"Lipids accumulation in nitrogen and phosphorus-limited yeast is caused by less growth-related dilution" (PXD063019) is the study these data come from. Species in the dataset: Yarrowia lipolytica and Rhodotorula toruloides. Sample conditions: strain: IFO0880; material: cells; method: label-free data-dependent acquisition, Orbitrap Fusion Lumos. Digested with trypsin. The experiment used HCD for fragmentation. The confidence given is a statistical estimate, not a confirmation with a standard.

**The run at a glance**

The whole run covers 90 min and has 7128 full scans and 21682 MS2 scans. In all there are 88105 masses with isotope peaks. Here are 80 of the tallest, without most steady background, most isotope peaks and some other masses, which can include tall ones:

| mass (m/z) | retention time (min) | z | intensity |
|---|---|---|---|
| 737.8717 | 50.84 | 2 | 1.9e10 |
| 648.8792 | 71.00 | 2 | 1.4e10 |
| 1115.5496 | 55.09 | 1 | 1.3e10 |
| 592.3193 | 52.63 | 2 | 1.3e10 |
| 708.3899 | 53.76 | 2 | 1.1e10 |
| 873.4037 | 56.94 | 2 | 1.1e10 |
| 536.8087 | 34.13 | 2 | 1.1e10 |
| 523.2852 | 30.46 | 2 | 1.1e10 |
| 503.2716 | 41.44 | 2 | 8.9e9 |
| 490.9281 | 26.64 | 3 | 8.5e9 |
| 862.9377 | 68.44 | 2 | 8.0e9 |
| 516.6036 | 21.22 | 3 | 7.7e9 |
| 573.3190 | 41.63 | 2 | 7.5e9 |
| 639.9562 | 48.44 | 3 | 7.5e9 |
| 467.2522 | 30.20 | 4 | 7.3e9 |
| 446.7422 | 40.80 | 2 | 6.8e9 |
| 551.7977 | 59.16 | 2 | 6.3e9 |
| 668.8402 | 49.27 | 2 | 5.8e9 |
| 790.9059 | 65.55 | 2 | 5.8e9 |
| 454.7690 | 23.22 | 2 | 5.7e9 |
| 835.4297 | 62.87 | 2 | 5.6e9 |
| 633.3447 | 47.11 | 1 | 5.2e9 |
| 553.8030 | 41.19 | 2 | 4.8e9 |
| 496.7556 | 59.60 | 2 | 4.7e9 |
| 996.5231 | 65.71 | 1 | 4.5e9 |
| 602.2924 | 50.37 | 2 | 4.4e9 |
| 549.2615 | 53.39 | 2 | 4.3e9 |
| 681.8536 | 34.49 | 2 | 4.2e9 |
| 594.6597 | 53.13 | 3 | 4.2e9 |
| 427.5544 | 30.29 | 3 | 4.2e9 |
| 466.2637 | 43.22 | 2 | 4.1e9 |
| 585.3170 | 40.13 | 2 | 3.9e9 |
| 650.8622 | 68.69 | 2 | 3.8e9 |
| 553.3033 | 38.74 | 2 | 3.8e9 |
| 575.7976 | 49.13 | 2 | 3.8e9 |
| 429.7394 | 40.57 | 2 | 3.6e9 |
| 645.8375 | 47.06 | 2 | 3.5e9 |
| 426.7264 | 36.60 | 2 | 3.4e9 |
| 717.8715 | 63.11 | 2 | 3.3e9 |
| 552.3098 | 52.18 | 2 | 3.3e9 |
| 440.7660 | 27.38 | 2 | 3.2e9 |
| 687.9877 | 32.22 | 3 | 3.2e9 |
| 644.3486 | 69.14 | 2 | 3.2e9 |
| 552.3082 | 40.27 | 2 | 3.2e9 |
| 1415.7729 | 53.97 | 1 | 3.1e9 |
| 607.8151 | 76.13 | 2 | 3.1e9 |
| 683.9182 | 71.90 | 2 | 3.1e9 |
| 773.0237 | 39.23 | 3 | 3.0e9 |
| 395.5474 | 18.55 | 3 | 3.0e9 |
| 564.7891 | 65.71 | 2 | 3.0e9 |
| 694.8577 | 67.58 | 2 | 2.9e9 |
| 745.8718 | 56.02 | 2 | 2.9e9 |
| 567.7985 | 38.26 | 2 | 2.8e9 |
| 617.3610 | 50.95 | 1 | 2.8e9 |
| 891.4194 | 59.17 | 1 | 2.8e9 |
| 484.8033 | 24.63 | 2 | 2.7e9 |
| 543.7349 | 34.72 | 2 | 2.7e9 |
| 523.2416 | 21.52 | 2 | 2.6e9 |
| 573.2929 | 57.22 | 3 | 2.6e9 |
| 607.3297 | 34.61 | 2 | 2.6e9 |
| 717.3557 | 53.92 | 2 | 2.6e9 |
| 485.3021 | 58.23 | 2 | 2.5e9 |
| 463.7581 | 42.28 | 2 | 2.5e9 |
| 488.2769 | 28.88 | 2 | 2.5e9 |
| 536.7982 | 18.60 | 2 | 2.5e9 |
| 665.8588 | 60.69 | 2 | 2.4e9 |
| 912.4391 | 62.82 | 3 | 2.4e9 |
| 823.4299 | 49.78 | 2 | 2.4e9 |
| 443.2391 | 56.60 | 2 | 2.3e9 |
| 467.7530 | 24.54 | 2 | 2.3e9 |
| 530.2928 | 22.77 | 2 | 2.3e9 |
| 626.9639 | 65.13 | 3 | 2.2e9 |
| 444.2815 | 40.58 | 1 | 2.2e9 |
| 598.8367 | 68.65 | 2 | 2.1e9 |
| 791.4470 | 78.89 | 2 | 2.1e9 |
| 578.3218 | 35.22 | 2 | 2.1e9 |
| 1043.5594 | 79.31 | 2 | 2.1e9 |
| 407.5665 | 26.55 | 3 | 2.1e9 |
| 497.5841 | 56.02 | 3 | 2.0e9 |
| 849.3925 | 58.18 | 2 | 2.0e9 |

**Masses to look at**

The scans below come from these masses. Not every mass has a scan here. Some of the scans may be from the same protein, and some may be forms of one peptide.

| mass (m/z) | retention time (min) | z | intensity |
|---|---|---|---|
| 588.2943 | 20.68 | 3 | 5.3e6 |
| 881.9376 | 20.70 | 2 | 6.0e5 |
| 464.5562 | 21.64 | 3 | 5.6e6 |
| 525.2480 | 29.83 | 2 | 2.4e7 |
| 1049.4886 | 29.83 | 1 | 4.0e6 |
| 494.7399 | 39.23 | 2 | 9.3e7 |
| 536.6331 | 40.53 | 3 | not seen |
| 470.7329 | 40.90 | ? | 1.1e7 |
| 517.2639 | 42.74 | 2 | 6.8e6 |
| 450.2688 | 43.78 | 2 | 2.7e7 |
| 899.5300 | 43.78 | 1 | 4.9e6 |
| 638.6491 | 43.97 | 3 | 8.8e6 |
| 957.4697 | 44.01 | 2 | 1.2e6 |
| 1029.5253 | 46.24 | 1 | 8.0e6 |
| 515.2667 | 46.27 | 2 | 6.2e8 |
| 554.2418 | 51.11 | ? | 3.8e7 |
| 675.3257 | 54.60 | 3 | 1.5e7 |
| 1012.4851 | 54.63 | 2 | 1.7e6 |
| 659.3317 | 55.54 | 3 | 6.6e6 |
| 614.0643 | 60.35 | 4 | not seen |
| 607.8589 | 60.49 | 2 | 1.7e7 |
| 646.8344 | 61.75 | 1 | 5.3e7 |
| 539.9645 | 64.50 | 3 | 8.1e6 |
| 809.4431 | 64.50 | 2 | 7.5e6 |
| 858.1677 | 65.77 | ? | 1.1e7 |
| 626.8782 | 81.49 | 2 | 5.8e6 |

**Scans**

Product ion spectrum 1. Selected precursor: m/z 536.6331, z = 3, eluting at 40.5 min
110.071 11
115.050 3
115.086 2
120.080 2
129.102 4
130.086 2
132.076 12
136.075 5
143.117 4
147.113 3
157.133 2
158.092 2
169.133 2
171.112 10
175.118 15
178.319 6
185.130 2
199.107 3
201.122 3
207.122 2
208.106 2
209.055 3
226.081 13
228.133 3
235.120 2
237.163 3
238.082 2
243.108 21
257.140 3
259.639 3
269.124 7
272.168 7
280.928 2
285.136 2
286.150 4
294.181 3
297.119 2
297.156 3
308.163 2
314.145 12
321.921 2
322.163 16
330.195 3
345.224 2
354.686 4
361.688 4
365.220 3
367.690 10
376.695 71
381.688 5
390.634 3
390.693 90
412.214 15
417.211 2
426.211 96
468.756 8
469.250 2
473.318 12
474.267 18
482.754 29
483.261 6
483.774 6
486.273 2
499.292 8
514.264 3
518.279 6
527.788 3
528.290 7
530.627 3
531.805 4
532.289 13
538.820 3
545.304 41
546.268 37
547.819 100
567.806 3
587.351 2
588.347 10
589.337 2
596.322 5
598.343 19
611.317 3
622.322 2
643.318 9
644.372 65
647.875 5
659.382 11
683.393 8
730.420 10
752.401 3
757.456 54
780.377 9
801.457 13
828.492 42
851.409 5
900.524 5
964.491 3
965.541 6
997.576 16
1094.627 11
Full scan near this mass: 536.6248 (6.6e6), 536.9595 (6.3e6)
Peak annotations: nothing assigned
First choice: not identified
Several fragments fit a peptide of similar m/z: ERPYPHAIVAGIER (3+), giving y1 175.118, b2 286.150, y4 474.267, y5 545.304, b4 546.268, b5 643.318, y6 644.372, y7 757.456, b6 780.377, y8 828.492

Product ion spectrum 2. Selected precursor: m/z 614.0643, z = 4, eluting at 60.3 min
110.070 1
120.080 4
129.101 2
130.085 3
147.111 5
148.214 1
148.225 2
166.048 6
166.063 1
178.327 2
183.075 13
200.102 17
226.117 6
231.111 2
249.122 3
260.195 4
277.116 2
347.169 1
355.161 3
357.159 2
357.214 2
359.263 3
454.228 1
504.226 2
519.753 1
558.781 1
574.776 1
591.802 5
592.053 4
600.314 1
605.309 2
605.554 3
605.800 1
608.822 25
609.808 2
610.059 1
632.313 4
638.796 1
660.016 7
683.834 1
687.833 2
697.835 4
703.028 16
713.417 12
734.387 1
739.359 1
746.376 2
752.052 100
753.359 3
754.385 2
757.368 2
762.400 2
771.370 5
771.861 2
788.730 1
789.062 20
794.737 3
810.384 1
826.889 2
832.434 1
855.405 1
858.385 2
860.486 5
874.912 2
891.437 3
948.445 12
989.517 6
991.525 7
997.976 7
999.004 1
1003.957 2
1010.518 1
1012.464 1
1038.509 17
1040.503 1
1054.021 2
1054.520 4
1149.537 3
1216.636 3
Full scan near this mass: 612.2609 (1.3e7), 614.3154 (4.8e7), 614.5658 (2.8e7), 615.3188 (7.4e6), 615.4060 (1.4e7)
Peak annotations:
y1 147.111
y2 260.195
y3 359.263
y7 713.417
y7++ 357.214
y8 860.486
y9 991.525
y11 1216.636
y11++ 608.822
y14++ 754.385
y15++ 832.434
y18++ 989.517
y18+++ 660.016
y19++ 1054.021
y19+++ 703.028
y20+++ 752.052
y21+++ 794.737
b2 200.102
b3 347.169
y1-H2O 129.101
y1-NH3 130.085
y11-NH3++ 600.314
b2-NH3 183.075
prec-NH3++++ 609.808
int. PQ 226.117
int. FE-CO 249.122
int. FE 277.116
int. PAAD 355.161
int. PQM 357.159
int. PAADV 454.228
int. PQMF 504.226
imm(H) 110.070
imm(F) 120.080
prec-NH3++++ isotope 610.059
y19++ isotope 1054.520
First choice: AQFESNLRPGHPQMFPAADVIK
Certainty: 99%
Other possibilities: n/a
Protein: RSC complex subunit Rsc9 (AAT19DRAFT_14188, A0A2T0AB17)

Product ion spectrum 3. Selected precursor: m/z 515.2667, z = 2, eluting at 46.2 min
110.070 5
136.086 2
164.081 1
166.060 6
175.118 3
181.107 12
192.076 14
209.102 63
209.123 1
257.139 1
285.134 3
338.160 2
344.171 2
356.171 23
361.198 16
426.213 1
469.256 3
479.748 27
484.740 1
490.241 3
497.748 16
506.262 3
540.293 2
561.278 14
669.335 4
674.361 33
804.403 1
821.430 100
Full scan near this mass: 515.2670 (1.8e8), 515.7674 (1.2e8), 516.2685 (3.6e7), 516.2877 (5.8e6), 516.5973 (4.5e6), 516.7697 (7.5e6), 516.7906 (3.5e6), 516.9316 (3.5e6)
Peak annotations:
y1 175.118
y2 361.198
y3 490.241
y4 561.278
y5 674.361
y6 821.430
y7++ 479.748
b2 209.102
b3 356.171
b4 469.256
b5 540.293
b6 669.335
y2-NH3 344.171
y6-NH3 804.403
b3-H2O 338.160
a2 181.107
prec-H2O++ 506.262
int. HF-CO 257.139
int. HF 285.134
imm(H) 110.070
First choice: AHFLAEWR
Certainty: 99%
Other possibilities: n/a
Protein: Thioredoxin-like [2Fe-2S] ferredoxin-domain containing protein (AAT19DRAFT_13214, A0A2T0ADW8)

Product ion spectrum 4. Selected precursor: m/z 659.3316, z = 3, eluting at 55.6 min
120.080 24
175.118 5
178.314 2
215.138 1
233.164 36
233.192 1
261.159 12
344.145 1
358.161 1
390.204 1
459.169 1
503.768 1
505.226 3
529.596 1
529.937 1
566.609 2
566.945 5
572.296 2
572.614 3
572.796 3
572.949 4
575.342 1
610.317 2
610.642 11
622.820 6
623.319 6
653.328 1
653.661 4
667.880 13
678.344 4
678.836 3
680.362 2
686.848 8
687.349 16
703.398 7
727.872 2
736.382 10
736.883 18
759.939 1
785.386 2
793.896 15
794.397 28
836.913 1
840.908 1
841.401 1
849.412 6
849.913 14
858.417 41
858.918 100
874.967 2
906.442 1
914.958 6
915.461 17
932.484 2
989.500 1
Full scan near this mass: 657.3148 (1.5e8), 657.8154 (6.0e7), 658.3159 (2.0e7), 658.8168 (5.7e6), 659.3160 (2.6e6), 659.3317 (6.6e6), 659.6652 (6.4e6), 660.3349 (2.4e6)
Peak annotations:
y1 175.118
y4 575.342
y8++ 503.768
y9++ 572.296
y10++ 622.820
y11++ 686.848
y12++ 736.382
y13++ 793.896
y13+++ 529.596
y14++ 858.417
y14+++ 572.614
y15++ 914.958
b2 261.159
b3 390.204
b4 505.226
y8-NH3 989.500
y12-NH3++ 727.872
y13-NH3++ 785.386
y14-H2O++ 849.412
y15-NH3++ 906.442
a2 233.164
prec-H2O+++ 653.328
prec-NH3+++ 653.661
int. EDV 344.145
int. LED 358.161
imm(F) 120.080
y9++ isotope 572.796
y14+++ isotope 572.949
y10++ isotope 623.319
y12++ isotope 736.883
y13++ isotope 794.397
First choice: FLEDVQTHTQCVPFRR
Certainty: 99%
Other possibilities: n/a
Protein: FGENESH: predicted gene_11.181 protein (FGENESH: predicted gene_11.181, A0A0K3CJI0)

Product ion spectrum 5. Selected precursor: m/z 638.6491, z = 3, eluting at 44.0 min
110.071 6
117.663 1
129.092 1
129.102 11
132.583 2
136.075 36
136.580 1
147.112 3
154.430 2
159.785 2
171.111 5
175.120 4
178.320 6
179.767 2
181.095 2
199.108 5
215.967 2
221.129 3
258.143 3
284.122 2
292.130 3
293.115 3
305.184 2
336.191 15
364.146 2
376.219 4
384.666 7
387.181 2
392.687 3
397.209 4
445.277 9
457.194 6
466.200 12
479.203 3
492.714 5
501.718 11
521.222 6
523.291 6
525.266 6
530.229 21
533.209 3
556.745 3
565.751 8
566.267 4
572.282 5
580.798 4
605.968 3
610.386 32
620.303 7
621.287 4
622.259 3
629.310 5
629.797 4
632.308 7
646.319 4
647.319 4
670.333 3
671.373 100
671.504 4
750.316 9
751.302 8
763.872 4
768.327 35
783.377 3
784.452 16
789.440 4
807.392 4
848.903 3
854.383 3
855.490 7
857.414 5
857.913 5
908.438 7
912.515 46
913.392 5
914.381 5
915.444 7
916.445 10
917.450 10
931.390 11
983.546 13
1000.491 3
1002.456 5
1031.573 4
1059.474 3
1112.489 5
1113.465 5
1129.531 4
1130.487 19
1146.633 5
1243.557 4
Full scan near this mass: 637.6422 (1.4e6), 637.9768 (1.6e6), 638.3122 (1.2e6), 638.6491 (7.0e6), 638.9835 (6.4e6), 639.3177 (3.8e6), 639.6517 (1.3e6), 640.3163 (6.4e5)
Peak annotations:
y1 147.112
y4 445.277
y6 671.373
y6++ 336.191
y7 784.452
y8 855.490
y9 912.515
y10 983.546
b8 768.327
b8++ 384.666
b9 931.390
b9++ 466.200
b10++ 501.718
b11++ 530.229
b12 1130.487
b12++ 565.751
b13 1243.557
y1-H2O 129.102
y2-NH3 258.143
b7-NH3 622.259
b8-H2O 750.316
b8-NH3 751.302
b9-H2O 913.392
b9-H2O++ 457.194
b10-H2O++ 492.714
b11-H2O++ 521.222
b12-H2O 1112.489
b12-NH3 1113.465
b12-H2O++ 556.745
int. GL 171.111
int. PEG 284.122
int. YAG 292.130
int. EY 293.115
int. LPEG 397.209
int. PEGLQ 525.266
imm(H) 110.071
imm(Y) 136.075
First choice: QHGSGTAEYAGALPEGLQK
Certainty: 90%
Other possibilities: n/a
Protein: BY PROTMAP: gi|342321213|gb|EGU13148.1| Proteophosphoglycan ppg4 [Rhodotorula glutinis ATCC 204091] (FGENESH: predicted gene_12.97, A0A0K3CSB3)

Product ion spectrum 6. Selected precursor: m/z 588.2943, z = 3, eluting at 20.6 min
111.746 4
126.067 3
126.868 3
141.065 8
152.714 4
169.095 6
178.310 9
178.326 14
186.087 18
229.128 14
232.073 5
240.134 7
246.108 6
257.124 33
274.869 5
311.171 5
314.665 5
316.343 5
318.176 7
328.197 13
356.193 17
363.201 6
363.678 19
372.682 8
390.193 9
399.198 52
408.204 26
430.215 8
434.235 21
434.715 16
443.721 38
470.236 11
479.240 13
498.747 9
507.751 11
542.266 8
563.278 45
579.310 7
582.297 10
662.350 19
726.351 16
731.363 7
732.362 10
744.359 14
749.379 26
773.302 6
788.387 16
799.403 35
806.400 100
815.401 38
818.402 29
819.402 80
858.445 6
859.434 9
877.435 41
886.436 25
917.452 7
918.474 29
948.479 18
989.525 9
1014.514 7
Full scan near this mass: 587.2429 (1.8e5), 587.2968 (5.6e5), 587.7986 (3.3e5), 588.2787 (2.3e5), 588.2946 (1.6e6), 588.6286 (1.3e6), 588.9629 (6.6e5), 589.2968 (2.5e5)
Peak annotations:
y3 363.201
y4 434.235
y5 563.278
y6 662.350
y7 749.379
y8 806.400
y9 877.435
y10 948.479
b8 744.359
b8++ 372.682
b9 815.401
b9++ 408.204
b10 886.436
b10++ 443.721
b11++ 479.240
b12++ 507.751
y7-H2O 731.363
y8-H2O 788.387
y9-H2O 859.434
y9-H2O++ 430.215
b8-H2O 726.351
b8-H2O++ 363.678
b9-H2O++ 399.198
b10-H2O++ 434.715
b11-H2O++ 470.236
b12-H2O++ 498.747
b13-H2O++ 542.266
a10 858.445
int. PA 169.095
int. TGS 246.108
First choice: SRSPATGSAAAGSVEATSR
Certainty: 99%
Other possibilities: n/a
Protein: BY PROTMAP: gi|647403466|emb|CDR49580.1| RHTO0S28e00892g1_1 [Rhodosporidium toruloides] (FGENESH: predicted gene_5.225, A0A0K3CAR3)

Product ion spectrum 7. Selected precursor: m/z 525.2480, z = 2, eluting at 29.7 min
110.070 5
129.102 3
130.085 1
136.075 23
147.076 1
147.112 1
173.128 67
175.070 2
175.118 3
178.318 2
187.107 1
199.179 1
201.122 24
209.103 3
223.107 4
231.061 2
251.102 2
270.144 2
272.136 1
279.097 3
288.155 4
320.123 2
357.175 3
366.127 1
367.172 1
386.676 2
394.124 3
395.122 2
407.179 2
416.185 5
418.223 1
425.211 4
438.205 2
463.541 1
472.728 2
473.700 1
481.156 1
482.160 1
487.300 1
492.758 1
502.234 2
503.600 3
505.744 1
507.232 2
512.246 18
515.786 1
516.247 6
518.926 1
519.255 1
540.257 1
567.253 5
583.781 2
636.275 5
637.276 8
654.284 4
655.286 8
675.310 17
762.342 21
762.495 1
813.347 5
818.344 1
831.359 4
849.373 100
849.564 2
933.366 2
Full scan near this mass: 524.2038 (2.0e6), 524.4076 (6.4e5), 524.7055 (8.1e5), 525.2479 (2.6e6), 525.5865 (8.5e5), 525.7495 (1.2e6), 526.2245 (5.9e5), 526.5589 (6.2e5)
Peak annotations:
y1 175.118
y3 425.211
y4 512.246
y5 675.310
y6 762.342
y7 849.373
b2 201.122
b3 288.155
y7-H2O 831.359
y7-H2O++ 416.185
y8-H2O++ 472.728
b3-H2O 270.144
b4-H2O 357.175
a2 173.128
prec-H2O++ 516.247
int. SS-CO 147.076
int. SS 175.070
int. SY-CO 223.107
int. SY 251.102
imm(Y) 136.075
First choice: SLSSYSSYR
Certainty: 99%
Other possibilities: n/a
Protein: Nuclear cap-binding protein subunit 2 (RHTO0S_06e08658g, A0A061AWJ9)

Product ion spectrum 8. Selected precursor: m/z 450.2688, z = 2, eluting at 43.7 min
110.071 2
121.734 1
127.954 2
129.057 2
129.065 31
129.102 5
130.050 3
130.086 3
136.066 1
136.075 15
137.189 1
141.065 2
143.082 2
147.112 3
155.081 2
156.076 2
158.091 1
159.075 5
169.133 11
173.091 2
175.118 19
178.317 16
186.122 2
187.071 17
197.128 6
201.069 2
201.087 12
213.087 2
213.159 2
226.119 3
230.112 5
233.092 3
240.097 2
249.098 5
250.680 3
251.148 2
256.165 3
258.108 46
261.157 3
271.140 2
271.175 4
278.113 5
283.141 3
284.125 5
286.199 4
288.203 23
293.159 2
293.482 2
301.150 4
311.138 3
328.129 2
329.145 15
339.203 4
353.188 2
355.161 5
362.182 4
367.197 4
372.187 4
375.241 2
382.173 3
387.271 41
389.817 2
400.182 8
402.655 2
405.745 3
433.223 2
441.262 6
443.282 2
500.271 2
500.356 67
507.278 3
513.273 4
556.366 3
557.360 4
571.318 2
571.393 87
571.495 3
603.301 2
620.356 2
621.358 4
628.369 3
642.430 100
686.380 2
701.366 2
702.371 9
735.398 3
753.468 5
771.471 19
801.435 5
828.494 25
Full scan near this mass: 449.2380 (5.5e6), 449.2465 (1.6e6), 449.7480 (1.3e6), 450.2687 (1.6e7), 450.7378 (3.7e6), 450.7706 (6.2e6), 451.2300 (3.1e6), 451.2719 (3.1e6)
Peak annotations:
y1 175.118
y2 288.203
y3 387.271
y4 500.356
y4++ 250.680
y5 571.393
y5++ 286.199
y6 642.430
y7 771.471
y8 828.494
b2 129.065
b3 258.108
b4 329.145
b5 400.182
y1-NH3 158.091
y2-NH3 271.175
y7-H2O 753.468
y8-H2O++ 405.745
b3-H2O 240.097
b4-H2O 311.138
b5-H2O 382.173
a3 230.112
a4 301.150
a5 372.187
prec-H2O++ 441.262
int. AA 143.082
int. GE-CO 159.075
int. EA-CO 173.091
int. GE 187.071
int. EA 201.087
int. LV 213.159
int. AAL 256.165
First choice: AGEAALVLR
Certainty: 99%
Other possibilities: n/a
Protein: RSC complex subunit Rsc9 (AAT19DRAFT_14188, A0A2T0AB17)

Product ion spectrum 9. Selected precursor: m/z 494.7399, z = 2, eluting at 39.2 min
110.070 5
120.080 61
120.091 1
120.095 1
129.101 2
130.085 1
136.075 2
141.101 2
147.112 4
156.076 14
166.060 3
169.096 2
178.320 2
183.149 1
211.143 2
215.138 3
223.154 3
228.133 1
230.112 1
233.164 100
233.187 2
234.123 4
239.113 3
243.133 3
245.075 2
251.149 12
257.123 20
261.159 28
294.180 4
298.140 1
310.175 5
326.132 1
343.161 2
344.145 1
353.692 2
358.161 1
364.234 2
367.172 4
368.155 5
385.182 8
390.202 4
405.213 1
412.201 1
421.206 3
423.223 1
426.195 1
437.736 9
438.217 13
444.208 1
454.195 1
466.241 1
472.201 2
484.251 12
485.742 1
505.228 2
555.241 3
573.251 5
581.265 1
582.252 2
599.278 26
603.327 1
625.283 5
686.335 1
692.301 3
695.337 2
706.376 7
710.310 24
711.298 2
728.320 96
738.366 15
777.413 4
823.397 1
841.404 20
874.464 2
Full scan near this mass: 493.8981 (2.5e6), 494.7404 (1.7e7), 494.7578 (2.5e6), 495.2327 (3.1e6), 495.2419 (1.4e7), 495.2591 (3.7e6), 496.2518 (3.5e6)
Relative to scan 4, the neutral mass is about 987.51 Da lighter. The peaks in common include scan 4's b2, b3 and b4. Shifted by that mass, divided by the ion's charge: that scan's y15++ to 421.206 (y7++ here).
Peak annotations:
y1 156.076
y2 257.123
y3 385.182
y4 484.251
y5 599.278
y6 728.320
y7 841.404
y7++ 421.206
b2 261.159
b3 390.202
b4 505.228
y2-H2O 239.113
y3-H2O 367.172
y3-NH3 368.155
y4-H2O 466.241
y5-H2O 581.265
y5-NH3 582.252
y6-H2O 710.310
y6-NH3 711.298
y7-H2O 823.397
y7-H2O++ 412.201
a2 233.164
int. LE-CO 215.138
int. VQ 228.133
int. QT 230.112
int. LE 243.133
int. ED 245.075
int. EDV-H2O 326.132
int. DVQ 343.161
int. EDV 344.145
int. LED 358.161
int. DVQT 444.208
int. EDVQ 472.201
imm(H) 110.070
imm(F) 120.080
First choice: FLEDVQTH
Certainty: 99%
Other possibilities: n/a
Protein: FGENESH: predicted gene_11.181 protein (FGENESH: predicted gene_11.181, A0A0K3CJI0)

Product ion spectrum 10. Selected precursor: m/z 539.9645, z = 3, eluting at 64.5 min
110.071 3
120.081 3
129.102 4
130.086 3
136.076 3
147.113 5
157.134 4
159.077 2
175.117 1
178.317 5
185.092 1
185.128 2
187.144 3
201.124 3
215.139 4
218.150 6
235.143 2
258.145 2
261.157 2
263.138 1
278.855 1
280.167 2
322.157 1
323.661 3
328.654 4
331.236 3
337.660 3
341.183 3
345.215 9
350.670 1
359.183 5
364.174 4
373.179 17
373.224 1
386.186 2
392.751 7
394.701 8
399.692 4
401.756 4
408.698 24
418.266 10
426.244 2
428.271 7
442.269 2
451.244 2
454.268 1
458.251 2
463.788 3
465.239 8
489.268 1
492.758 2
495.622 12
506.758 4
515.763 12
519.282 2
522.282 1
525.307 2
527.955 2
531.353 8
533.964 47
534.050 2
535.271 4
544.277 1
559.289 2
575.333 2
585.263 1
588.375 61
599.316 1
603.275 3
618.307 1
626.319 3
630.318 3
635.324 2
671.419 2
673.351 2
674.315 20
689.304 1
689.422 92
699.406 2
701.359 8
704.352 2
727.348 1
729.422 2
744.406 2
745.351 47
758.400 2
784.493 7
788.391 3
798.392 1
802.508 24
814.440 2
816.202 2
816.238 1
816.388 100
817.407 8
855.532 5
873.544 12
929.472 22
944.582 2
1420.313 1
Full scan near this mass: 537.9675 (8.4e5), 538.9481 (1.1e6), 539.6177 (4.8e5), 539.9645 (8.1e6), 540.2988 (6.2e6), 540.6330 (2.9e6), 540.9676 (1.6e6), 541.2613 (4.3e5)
Peak annotations:
y1 147.113
y2 218.150
y3 331.236
y4 418.266
y5 531.353
y6 588.375
y7 689.422
y7++ 345.215
y8 802.508
y8++ 401.756
y9 873.544
y10 944.582
b5 603.275
b6 674.315
b6++ 337.660
b7 745.351
b8 816.388
b8++ 408.698
b9 929.472
b9++ 465.239
b10++ 515.763
b11++ 544.277
y1-H2O 129.102
y1-NH3 130.086
y2-NH3 201.124
y8-H2O 784.493
y8-H2O++ 392.751
y9-H2O 855.532
y9-H2O++ 428.271
y10-H2O++ 463.788
b5-H2O 585.263
b6-H2O++ 328.654
b7-H2O++ 364.174
b8-H2O++ 399.692
b10-H2O++ 506.758
b11-H2O++ 535.271
b13-H2O++ 635.324
a8 788.391
prec-H2O+++ 533.964
int. AL-CO 157.134
int. TG 159.077
int. AL 185.128
int. LT-CO 187.144
int. LT 215.139
int. GLS 258.145
First choice: N(deam)TRETAAALTGLSLAK
Certainty: 85%
Other possibilities: n/a
Protein: FGENESH: predicted gene_11.181 protein (FGENESH: predicted gene_11.181, A0A0K3CJI0)

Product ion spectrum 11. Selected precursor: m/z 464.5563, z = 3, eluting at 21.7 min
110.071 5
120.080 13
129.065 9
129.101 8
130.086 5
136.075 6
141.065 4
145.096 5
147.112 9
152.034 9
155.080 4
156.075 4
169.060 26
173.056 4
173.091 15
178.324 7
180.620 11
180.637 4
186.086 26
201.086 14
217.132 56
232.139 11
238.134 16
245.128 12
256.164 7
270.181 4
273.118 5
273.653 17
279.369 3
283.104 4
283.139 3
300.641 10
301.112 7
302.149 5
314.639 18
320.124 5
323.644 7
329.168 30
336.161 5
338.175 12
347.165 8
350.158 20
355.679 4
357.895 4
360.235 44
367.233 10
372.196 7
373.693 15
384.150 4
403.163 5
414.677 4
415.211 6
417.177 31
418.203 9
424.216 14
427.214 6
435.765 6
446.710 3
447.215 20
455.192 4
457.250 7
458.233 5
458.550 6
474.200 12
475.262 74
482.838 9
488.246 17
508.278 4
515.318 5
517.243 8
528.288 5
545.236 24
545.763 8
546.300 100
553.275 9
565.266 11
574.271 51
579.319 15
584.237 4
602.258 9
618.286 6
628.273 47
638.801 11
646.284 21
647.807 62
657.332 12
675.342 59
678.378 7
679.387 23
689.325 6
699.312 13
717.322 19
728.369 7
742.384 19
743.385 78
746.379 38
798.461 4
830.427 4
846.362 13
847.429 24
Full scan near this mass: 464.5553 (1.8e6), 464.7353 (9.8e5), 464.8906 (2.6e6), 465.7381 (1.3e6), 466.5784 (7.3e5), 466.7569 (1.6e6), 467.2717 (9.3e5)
Peak annotations:
y1 147.112
y3 360.235
y3++ 180.620
y4 475.262
y4++ 238.134
y5 546.300
y5++ 273.653
y6 675.342
y6++ 338.175
y7 746.379
y7++ 373.693
y8 847.429
y8++ 424.216
y10++ 488.246
y11++ 545.763
y12++ 574.271
y13++ 647.807
b2 245.128
b3 302.149
b4 417.177
b5 474.200
b6 545.236
b7 646.284
b8 717.322
b9 846.362
y1-H2O 129.101
y1-NH3 130.086
y4-H2O 457.250
y4-NH3 458.233
y5-H2O 528.288
y6-H2O 657.332
y6-H2O++ 329.168
y7-H2O 728.369
y8-H2O++ 415.211
y12-H2O++ 565.266
y13-H2O++ 638.801
b7-H2O 628.273
b8-H2O 699.312
a2 217.132
a6 517.243
a7 618.286
a8 689.325
prec-H2O+++ 458.550
int. GA 129.065
int. AT-CO 145.096
int. AT-H2O 155.080
int. GD 173.056
int. AT 173.091
int. AE 201.086
int. GDGA 301.112
int. FGD 320.124
imm(F) 120.080
First choice: PFGDGATAEADGRK
Certainty: 99%
Other possibilities: n/a
Protein: BY PROTMAP: gi|647403466|emb|CDR49580.1| RHTO0S28e00892g1_1 [Rhodosporidium toruloides] (FGENESH: predicted gene_5.225, A0A0K3CAR3)

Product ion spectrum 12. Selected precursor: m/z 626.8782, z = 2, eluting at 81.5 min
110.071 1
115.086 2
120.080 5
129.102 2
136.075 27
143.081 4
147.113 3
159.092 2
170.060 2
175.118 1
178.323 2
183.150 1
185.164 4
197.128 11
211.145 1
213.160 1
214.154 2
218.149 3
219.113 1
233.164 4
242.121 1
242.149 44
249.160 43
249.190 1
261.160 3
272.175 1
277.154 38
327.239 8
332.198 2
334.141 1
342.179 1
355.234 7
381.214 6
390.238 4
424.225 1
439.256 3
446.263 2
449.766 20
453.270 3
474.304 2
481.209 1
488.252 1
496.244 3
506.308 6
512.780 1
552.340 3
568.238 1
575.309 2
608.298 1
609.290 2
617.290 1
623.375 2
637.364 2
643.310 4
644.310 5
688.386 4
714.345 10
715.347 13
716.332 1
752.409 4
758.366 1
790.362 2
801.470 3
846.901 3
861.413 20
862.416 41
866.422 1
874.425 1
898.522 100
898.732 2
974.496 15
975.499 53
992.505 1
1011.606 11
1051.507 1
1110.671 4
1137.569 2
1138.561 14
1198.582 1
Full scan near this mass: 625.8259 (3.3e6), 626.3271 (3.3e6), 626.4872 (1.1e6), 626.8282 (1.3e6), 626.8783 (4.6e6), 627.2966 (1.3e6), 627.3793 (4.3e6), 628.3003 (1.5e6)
Peak annotations:
y1 147.113
y4 446.263
y6 688.386
y7 801.470
y8 898.522
y8++ 449.766
y9 1011.606
y9++ 506.308
y10 1110.671
b2 143.081
b3 242.149
b4 355.234
y1-H2O 129.102
a2 115.086
a3 214.154
a4 327.239
int. PLLE 453.270
int. PLLEV 552.340
int. PLLEVA 623.375
First choice: AAVIPLLEVAQ(deam)K
Certainty: 95%
Other possibilities: n/a
Protein: Thioredoxin-like [2Fe-2S] ferredoxin-domain containing protein (AAT19DRAFT_13214, A0A2T0ADW8)

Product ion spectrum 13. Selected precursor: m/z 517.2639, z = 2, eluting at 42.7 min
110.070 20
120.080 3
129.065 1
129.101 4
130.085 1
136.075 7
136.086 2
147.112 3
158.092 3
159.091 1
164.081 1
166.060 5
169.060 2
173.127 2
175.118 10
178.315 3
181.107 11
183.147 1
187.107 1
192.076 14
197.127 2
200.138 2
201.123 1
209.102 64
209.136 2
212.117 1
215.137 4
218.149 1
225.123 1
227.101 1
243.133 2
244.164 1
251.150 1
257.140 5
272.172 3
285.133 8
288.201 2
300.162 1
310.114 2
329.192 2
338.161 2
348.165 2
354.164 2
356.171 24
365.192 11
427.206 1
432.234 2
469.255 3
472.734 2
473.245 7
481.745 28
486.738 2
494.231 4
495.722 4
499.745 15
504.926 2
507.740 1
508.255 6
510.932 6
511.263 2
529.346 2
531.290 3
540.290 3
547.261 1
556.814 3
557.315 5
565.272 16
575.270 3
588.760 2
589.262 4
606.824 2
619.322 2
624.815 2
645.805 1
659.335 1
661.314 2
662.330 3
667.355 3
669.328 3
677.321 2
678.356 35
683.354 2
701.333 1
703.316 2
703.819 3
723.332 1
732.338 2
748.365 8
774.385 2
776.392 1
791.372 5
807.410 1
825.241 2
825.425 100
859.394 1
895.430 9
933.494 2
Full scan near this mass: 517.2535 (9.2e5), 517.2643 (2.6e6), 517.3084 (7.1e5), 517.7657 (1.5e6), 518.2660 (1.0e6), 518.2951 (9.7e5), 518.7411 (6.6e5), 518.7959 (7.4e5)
Relative to scan 3, the neutral mass is about 3.99 Da heavier. Shared peaks include scan 3's b2, b3, b4, b5, b6 and y1. Moved by the same mass: that scan's y2 to 365.192, y3 to 494.231, y4 to 565.272, y5 to 678.356, y6 to 825.425.
Peak annotations:
y1 175.118
y2 365.192
y3 494.231
y4 565.272
y5 678.356
y6 825.425
y7++ 481.745
b2 209.102
b3 356.171
b4 469.255
b5 540.290
b6 669.328
y1-NH3 158.092
y2-NH3 348.165
y4-H2O 547.261
y6-H2O 807.410
y7-H2O++ 472.734
b3-H2O 338.161
a2 181.107
prec-H2O++ 508.255
int. HF-CO 257.140
int. HF 285.133
imm(H) 110.070
imm(F) 120.080
imm(W) 159.091
First choice: AHFLAEW(kyn)R
Certainty: 90%
Other possibilities: n/a
Protein: Thioredoxin-like [2Fe-2S] ferredoxin-domain containing protein (AAT19DRAFT_13214, A0A2T0ADW8)

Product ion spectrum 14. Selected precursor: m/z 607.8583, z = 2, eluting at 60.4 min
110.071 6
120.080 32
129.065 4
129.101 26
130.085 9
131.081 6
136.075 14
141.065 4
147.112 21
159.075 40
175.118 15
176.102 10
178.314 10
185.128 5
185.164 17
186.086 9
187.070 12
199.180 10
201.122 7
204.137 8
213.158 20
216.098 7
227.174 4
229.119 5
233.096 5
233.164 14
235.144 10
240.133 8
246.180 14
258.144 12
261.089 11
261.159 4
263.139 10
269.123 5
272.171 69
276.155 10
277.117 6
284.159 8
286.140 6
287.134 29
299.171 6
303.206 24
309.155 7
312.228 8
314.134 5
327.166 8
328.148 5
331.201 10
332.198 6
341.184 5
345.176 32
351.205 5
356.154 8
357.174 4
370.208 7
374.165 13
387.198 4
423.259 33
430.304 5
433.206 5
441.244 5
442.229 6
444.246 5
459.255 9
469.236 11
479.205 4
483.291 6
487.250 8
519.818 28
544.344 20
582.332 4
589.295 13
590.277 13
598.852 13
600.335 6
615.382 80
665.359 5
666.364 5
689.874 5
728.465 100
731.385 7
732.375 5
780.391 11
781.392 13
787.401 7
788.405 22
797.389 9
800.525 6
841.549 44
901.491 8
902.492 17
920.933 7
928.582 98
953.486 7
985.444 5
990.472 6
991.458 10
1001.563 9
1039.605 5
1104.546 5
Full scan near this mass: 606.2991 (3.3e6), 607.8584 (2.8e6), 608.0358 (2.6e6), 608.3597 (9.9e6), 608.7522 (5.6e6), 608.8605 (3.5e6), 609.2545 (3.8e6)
Peak annotations:
y1 147.112
y2 246.180
y4 430.304
y5 544.344
y6 615.382
y7 728.465
y8 841.549
y9 928.582
b2 159.075
b3 287.134
b4 374.165
b5 487.250
b6 600.335
y1-H2O 129.101
y1-NH3 130.085
y10-NH3 1039.605
y10-H2O++ 519.818
b2-H2O 141.065
b3-H2O 269.123
b4-H2O 356.154
b5-H2O 469.236
a2 131.081
a5 459.255
prec-H2O++ 598.852
int. LA 185.128
int. LV-CO 185.164
int. GQ 186.086
int. LL-CO 199.180
int. SL 201.122
int. LV 213.158
int. QS 216.098
int. LL 227.174
int. LAN 299.171
int. LANA 370.208
First choice: TGQSLLANALVK
Certainty: 99%
Other possibilities: n/a
Protein: Autophagy-related protein 4 (AAT19DRAFT_13496, A0A2T0AEQ9)

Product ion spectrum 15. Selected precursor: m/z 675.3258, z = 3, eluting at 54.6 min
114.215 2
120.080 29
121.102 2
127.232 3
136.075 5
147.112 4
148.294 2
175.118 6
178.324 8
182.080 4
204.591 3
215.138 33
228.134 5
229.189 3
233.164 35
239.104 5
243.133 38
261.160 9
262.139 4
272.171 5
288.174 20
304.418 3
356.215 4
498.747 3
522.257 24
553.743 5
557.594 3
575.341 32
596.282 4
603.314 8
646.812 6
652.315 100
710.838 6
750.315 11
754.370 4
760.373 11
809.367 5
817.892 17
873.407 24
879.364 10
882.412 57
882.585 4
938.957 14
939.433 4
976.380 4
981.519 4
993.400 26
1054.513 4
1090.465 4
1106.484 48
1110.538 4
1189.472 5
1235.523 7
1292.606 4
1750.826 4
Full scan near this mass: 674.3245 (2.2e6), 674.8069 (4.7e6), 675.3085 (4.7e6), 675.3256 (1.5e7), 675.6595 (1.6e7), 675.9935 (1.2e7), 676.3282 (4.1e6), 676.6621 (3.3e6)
Relative to scan 4, this peptide measures about 47.98 Da heavier. Recurring here: scan 4's b2, y1 and y4. Moved by the same mass, divided by the ion's charge: scan 4's y9++ to 596.282, y10++ to 646.812, y11++ to 710.838, y12++ to 760.373, y13++ to 817.892.
Peak annotations:
y1 175.118
y4 575.341
y4++ 288.174
y8 1054.513
y9++ 596.282
y10 1292.606
y10++ 646.812
y11++ 710.838
y12++ 760.373
y13++ 817.892
y14++ 882.412
y15++ 938.957
b2 261.160
y13-NH3++ 809.367
y14-H2O++ 873.407
a2 233.164
int. LE-CO 215.138
int. VQ 228.134
int. LE 243.133
imm(F) 120.080
First choice: FLEDVQTHTQC(triox)VPFRR
Certainty: 85%
Other possibilities: n/a
Protein: FGENESH: predicted gene_11.181 protein (FGENESH: predicted gene_11.181, A0A0K3CJI0)

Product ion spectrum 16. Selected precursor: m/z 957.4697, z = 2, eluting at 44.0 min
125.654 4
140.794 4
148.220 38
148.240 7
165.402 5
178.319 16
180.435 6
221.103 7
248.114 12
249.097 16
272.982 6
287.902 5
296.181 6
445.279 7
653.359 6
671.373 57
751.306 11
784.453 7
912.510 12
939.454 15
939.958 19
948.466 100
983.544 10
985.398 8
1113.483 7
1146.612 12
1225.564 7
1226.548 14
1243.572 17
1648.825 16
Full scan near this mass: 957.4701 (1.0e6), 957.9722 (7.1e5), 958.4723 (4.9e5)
The same neutral mass as scan 5, in a different charge state and at about the same time. Shared peaks include scan 5's b13, y4, y6, y7, y9 and y10.
Peak annotations:
y4 445.279
y6 671.373
y7 784.453
y9 912.510
y10 983.544
y11 1146.612
y17 1648.825
b13 1243.572
y6-H2O 653.359
b2-H2O 248.114
b2-NH3 249.097
b8-NH3 751.306
b10-NH3 985.398
b13-H2O 1225.564
b13-NH3 1226.548
prec-H2O++ 948.466
First choice: QHGSGTAEYAGALPEGLQK
Certainty: 90%
Other possibilities: n/a
Protein: BY PROTMAP: gi|342321213|gb|EGU13148.1| Proteophosphoglycan ppg4 [Rhodotorula glutinis ATCC 204091] (FGENESH: predicted gene_12.97, A0A0K3CSB3)

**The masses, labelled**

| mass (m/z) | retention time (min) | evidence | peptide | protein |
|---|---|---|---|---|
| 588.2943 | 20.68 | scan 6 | SRSPATGSAAAGSVEATSR | BY PROTMAP: gi|647403466|emb|CDR49580.1| RHTO0S28e00892g1_1 [Rhodosporidium toruloides] (A0A0K3CAR3) |
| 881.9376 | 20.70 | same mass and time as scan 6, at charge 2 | SRSPATGSAAAGSVEATSR | BY PROTMAP: gi|647403466|emb|CDR49580.1| RHTO0S28e00892g1_1 [Rhodosporidium toruloides] (A0A0K3CAR3) |
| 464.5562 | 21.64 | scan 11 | PFGDGATAEADGRK | BY PROTMAP: gi|647403466|emb|CDR49580.1| RHTO0S28e00892g1_1 [Rhodosporidium toruloides] (A0A0K3CAR3) |
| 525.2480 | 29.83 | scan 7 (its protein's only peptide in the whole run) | SLSSYSSYR | Nuclear cap-binding protein subunit 2 (A0A061AWJ9) (rests on one peptide) |
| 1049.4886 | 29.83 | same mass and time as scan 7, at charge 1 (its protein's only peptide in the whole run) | SLSSYSSYR | Nuclear cap-binding protein subunit 2 (A0A061AWJ9) (rests on one peptide) |
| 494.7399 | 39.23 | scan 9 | FLEDVQTH | FGENESH: predicted gene_11.181 protein (A0A0K3CJI0) |
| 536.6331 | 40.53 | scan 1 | unknown | - |
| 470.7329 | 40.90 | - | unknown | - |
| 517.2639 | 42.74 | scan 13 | AHFLAEW(kyn)R | Thioredoxin-like [2Fe-2S] ferredoxin-domain containing protein (A0A2T0ADW8) |
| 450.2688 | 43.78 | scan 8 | AGEAALVLR | RSC complex subunit Rsc9 (A0A2T0AB17) |
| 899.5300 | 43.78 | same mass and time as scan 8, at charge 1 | AGEAALVLR | RSC complex subunit Rsc9 (A0A2T0AB17) |
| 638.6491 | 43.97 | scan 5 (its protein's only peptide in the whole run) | QHGSGTAEYAGALPEGLQK | BY PROTMAP: gi|342321213|gb|EGU13148.1| Proteophosphoglycan ppg4 [Rhodotorula glutinis ATCC 204091] (A0A0K3CSB3) (rests on one peptide) |
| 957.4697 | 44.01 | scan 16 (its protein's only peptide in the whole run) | QHGSGTAEYAGALPEGLQK | BY PROTMAP: gi|342321213|gb|EGU13148.1| Proteophosphoglycan ppg4 [Rhodotorula glutinis ATCC 204091] (A0A0K3CSB3) (rests on one peptide) |
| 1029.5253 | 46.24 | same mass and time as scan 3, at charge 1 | AHFLAEWR | Thioredoxin-like [2Fe-2S] ferredoxin-domain containing protein (A0A2T0ADW8) |
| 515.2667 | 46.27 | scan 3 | AHFLAEWR | Thioredoxin-like [2Fe-2S] ferredoxin-domain containing protein (A0A2T0ADW8) |
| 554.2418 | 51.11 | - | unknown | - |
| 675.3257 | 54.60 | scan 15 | FLEDVQTHTQC(triox)VPFRR | FGENESH: predicted gene_11.181 protein (A0A0K3CJI0) |
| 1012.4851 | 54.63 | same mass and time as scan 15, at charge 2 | FLEDVQTHTQC(triox)VPFRR | FGENESH: predicted gene_11.181 protein (A0A0K3CJI0) |
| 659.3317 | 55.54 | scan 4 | FLEDVQTHTQCVPFRR | FGENESH: predicted gene_11.181 protein (A0A0K3CJI0) |
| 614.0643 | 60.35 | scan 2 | AQFESNLRPGHPQMFPAADVIK | RSC complex subunit Rsc9 (A0A2T0AB17) |
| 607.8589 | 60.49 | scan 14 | TGQSLLANALVK | Autophagy-related protein 4 (A0A2T0AEQ9) |
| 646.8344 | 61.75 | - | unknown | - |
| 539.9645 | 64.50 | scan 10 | N(deam)TRETAAALTGLSLAK | FGENESH: predicted gene_11.181 protein (A0A0K3CJI0) |
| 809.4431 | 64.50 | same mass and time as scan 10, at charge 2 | N(deam)TRETAAALTGLSLAK | FGENESH: predicted gene_11.181 protein (A0A0K3CJI0) |
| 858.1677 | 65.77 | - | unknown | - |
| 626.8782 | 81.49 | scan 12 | AAVIPLLEVAQ(deam)K | Thioredoxin-like [2Fe-2S] ferredoxin-domain containing protein (A0A2T0ADW8) |

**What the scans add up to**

- Scans 2 and 8: 2 peptides of RSC complex subunit Rsc9 (AAT19DRAFT_14188, A0A2T0AB17). These scans cover residues 146-154 and 445-466 of its 765 residues.
- Scans 3, 12 and 13: 2 peptides of Thioredoxin-like [2Fe-2S] ferredoxin-domain containing protein (AAT19DRAFT_13214, A0A2T0ADW8). These scans cover residues 65-76 and 234-241 of its 241 residues.
- Scans 4, 9, 10 and 15: 3 peptides of FGENESH: predicted gene_11.181 protein (FGENESH: predicted gene_11.181, A0A0K3CJI0). These scans cover residues 61-76 and 80-95 of its 217 residues.
- Scans 6 and 11: 2 peptides of BY PROTMAP: gi|647403466|emb|CDR49580.1| RHTO0S28e00892g1_1 [Rhodosporidium toruloides] (FGENESH: predicted gene_5.225, A0A0K3CAR3). These scans cover residues 258-271 and 422-440 of its 920 residues.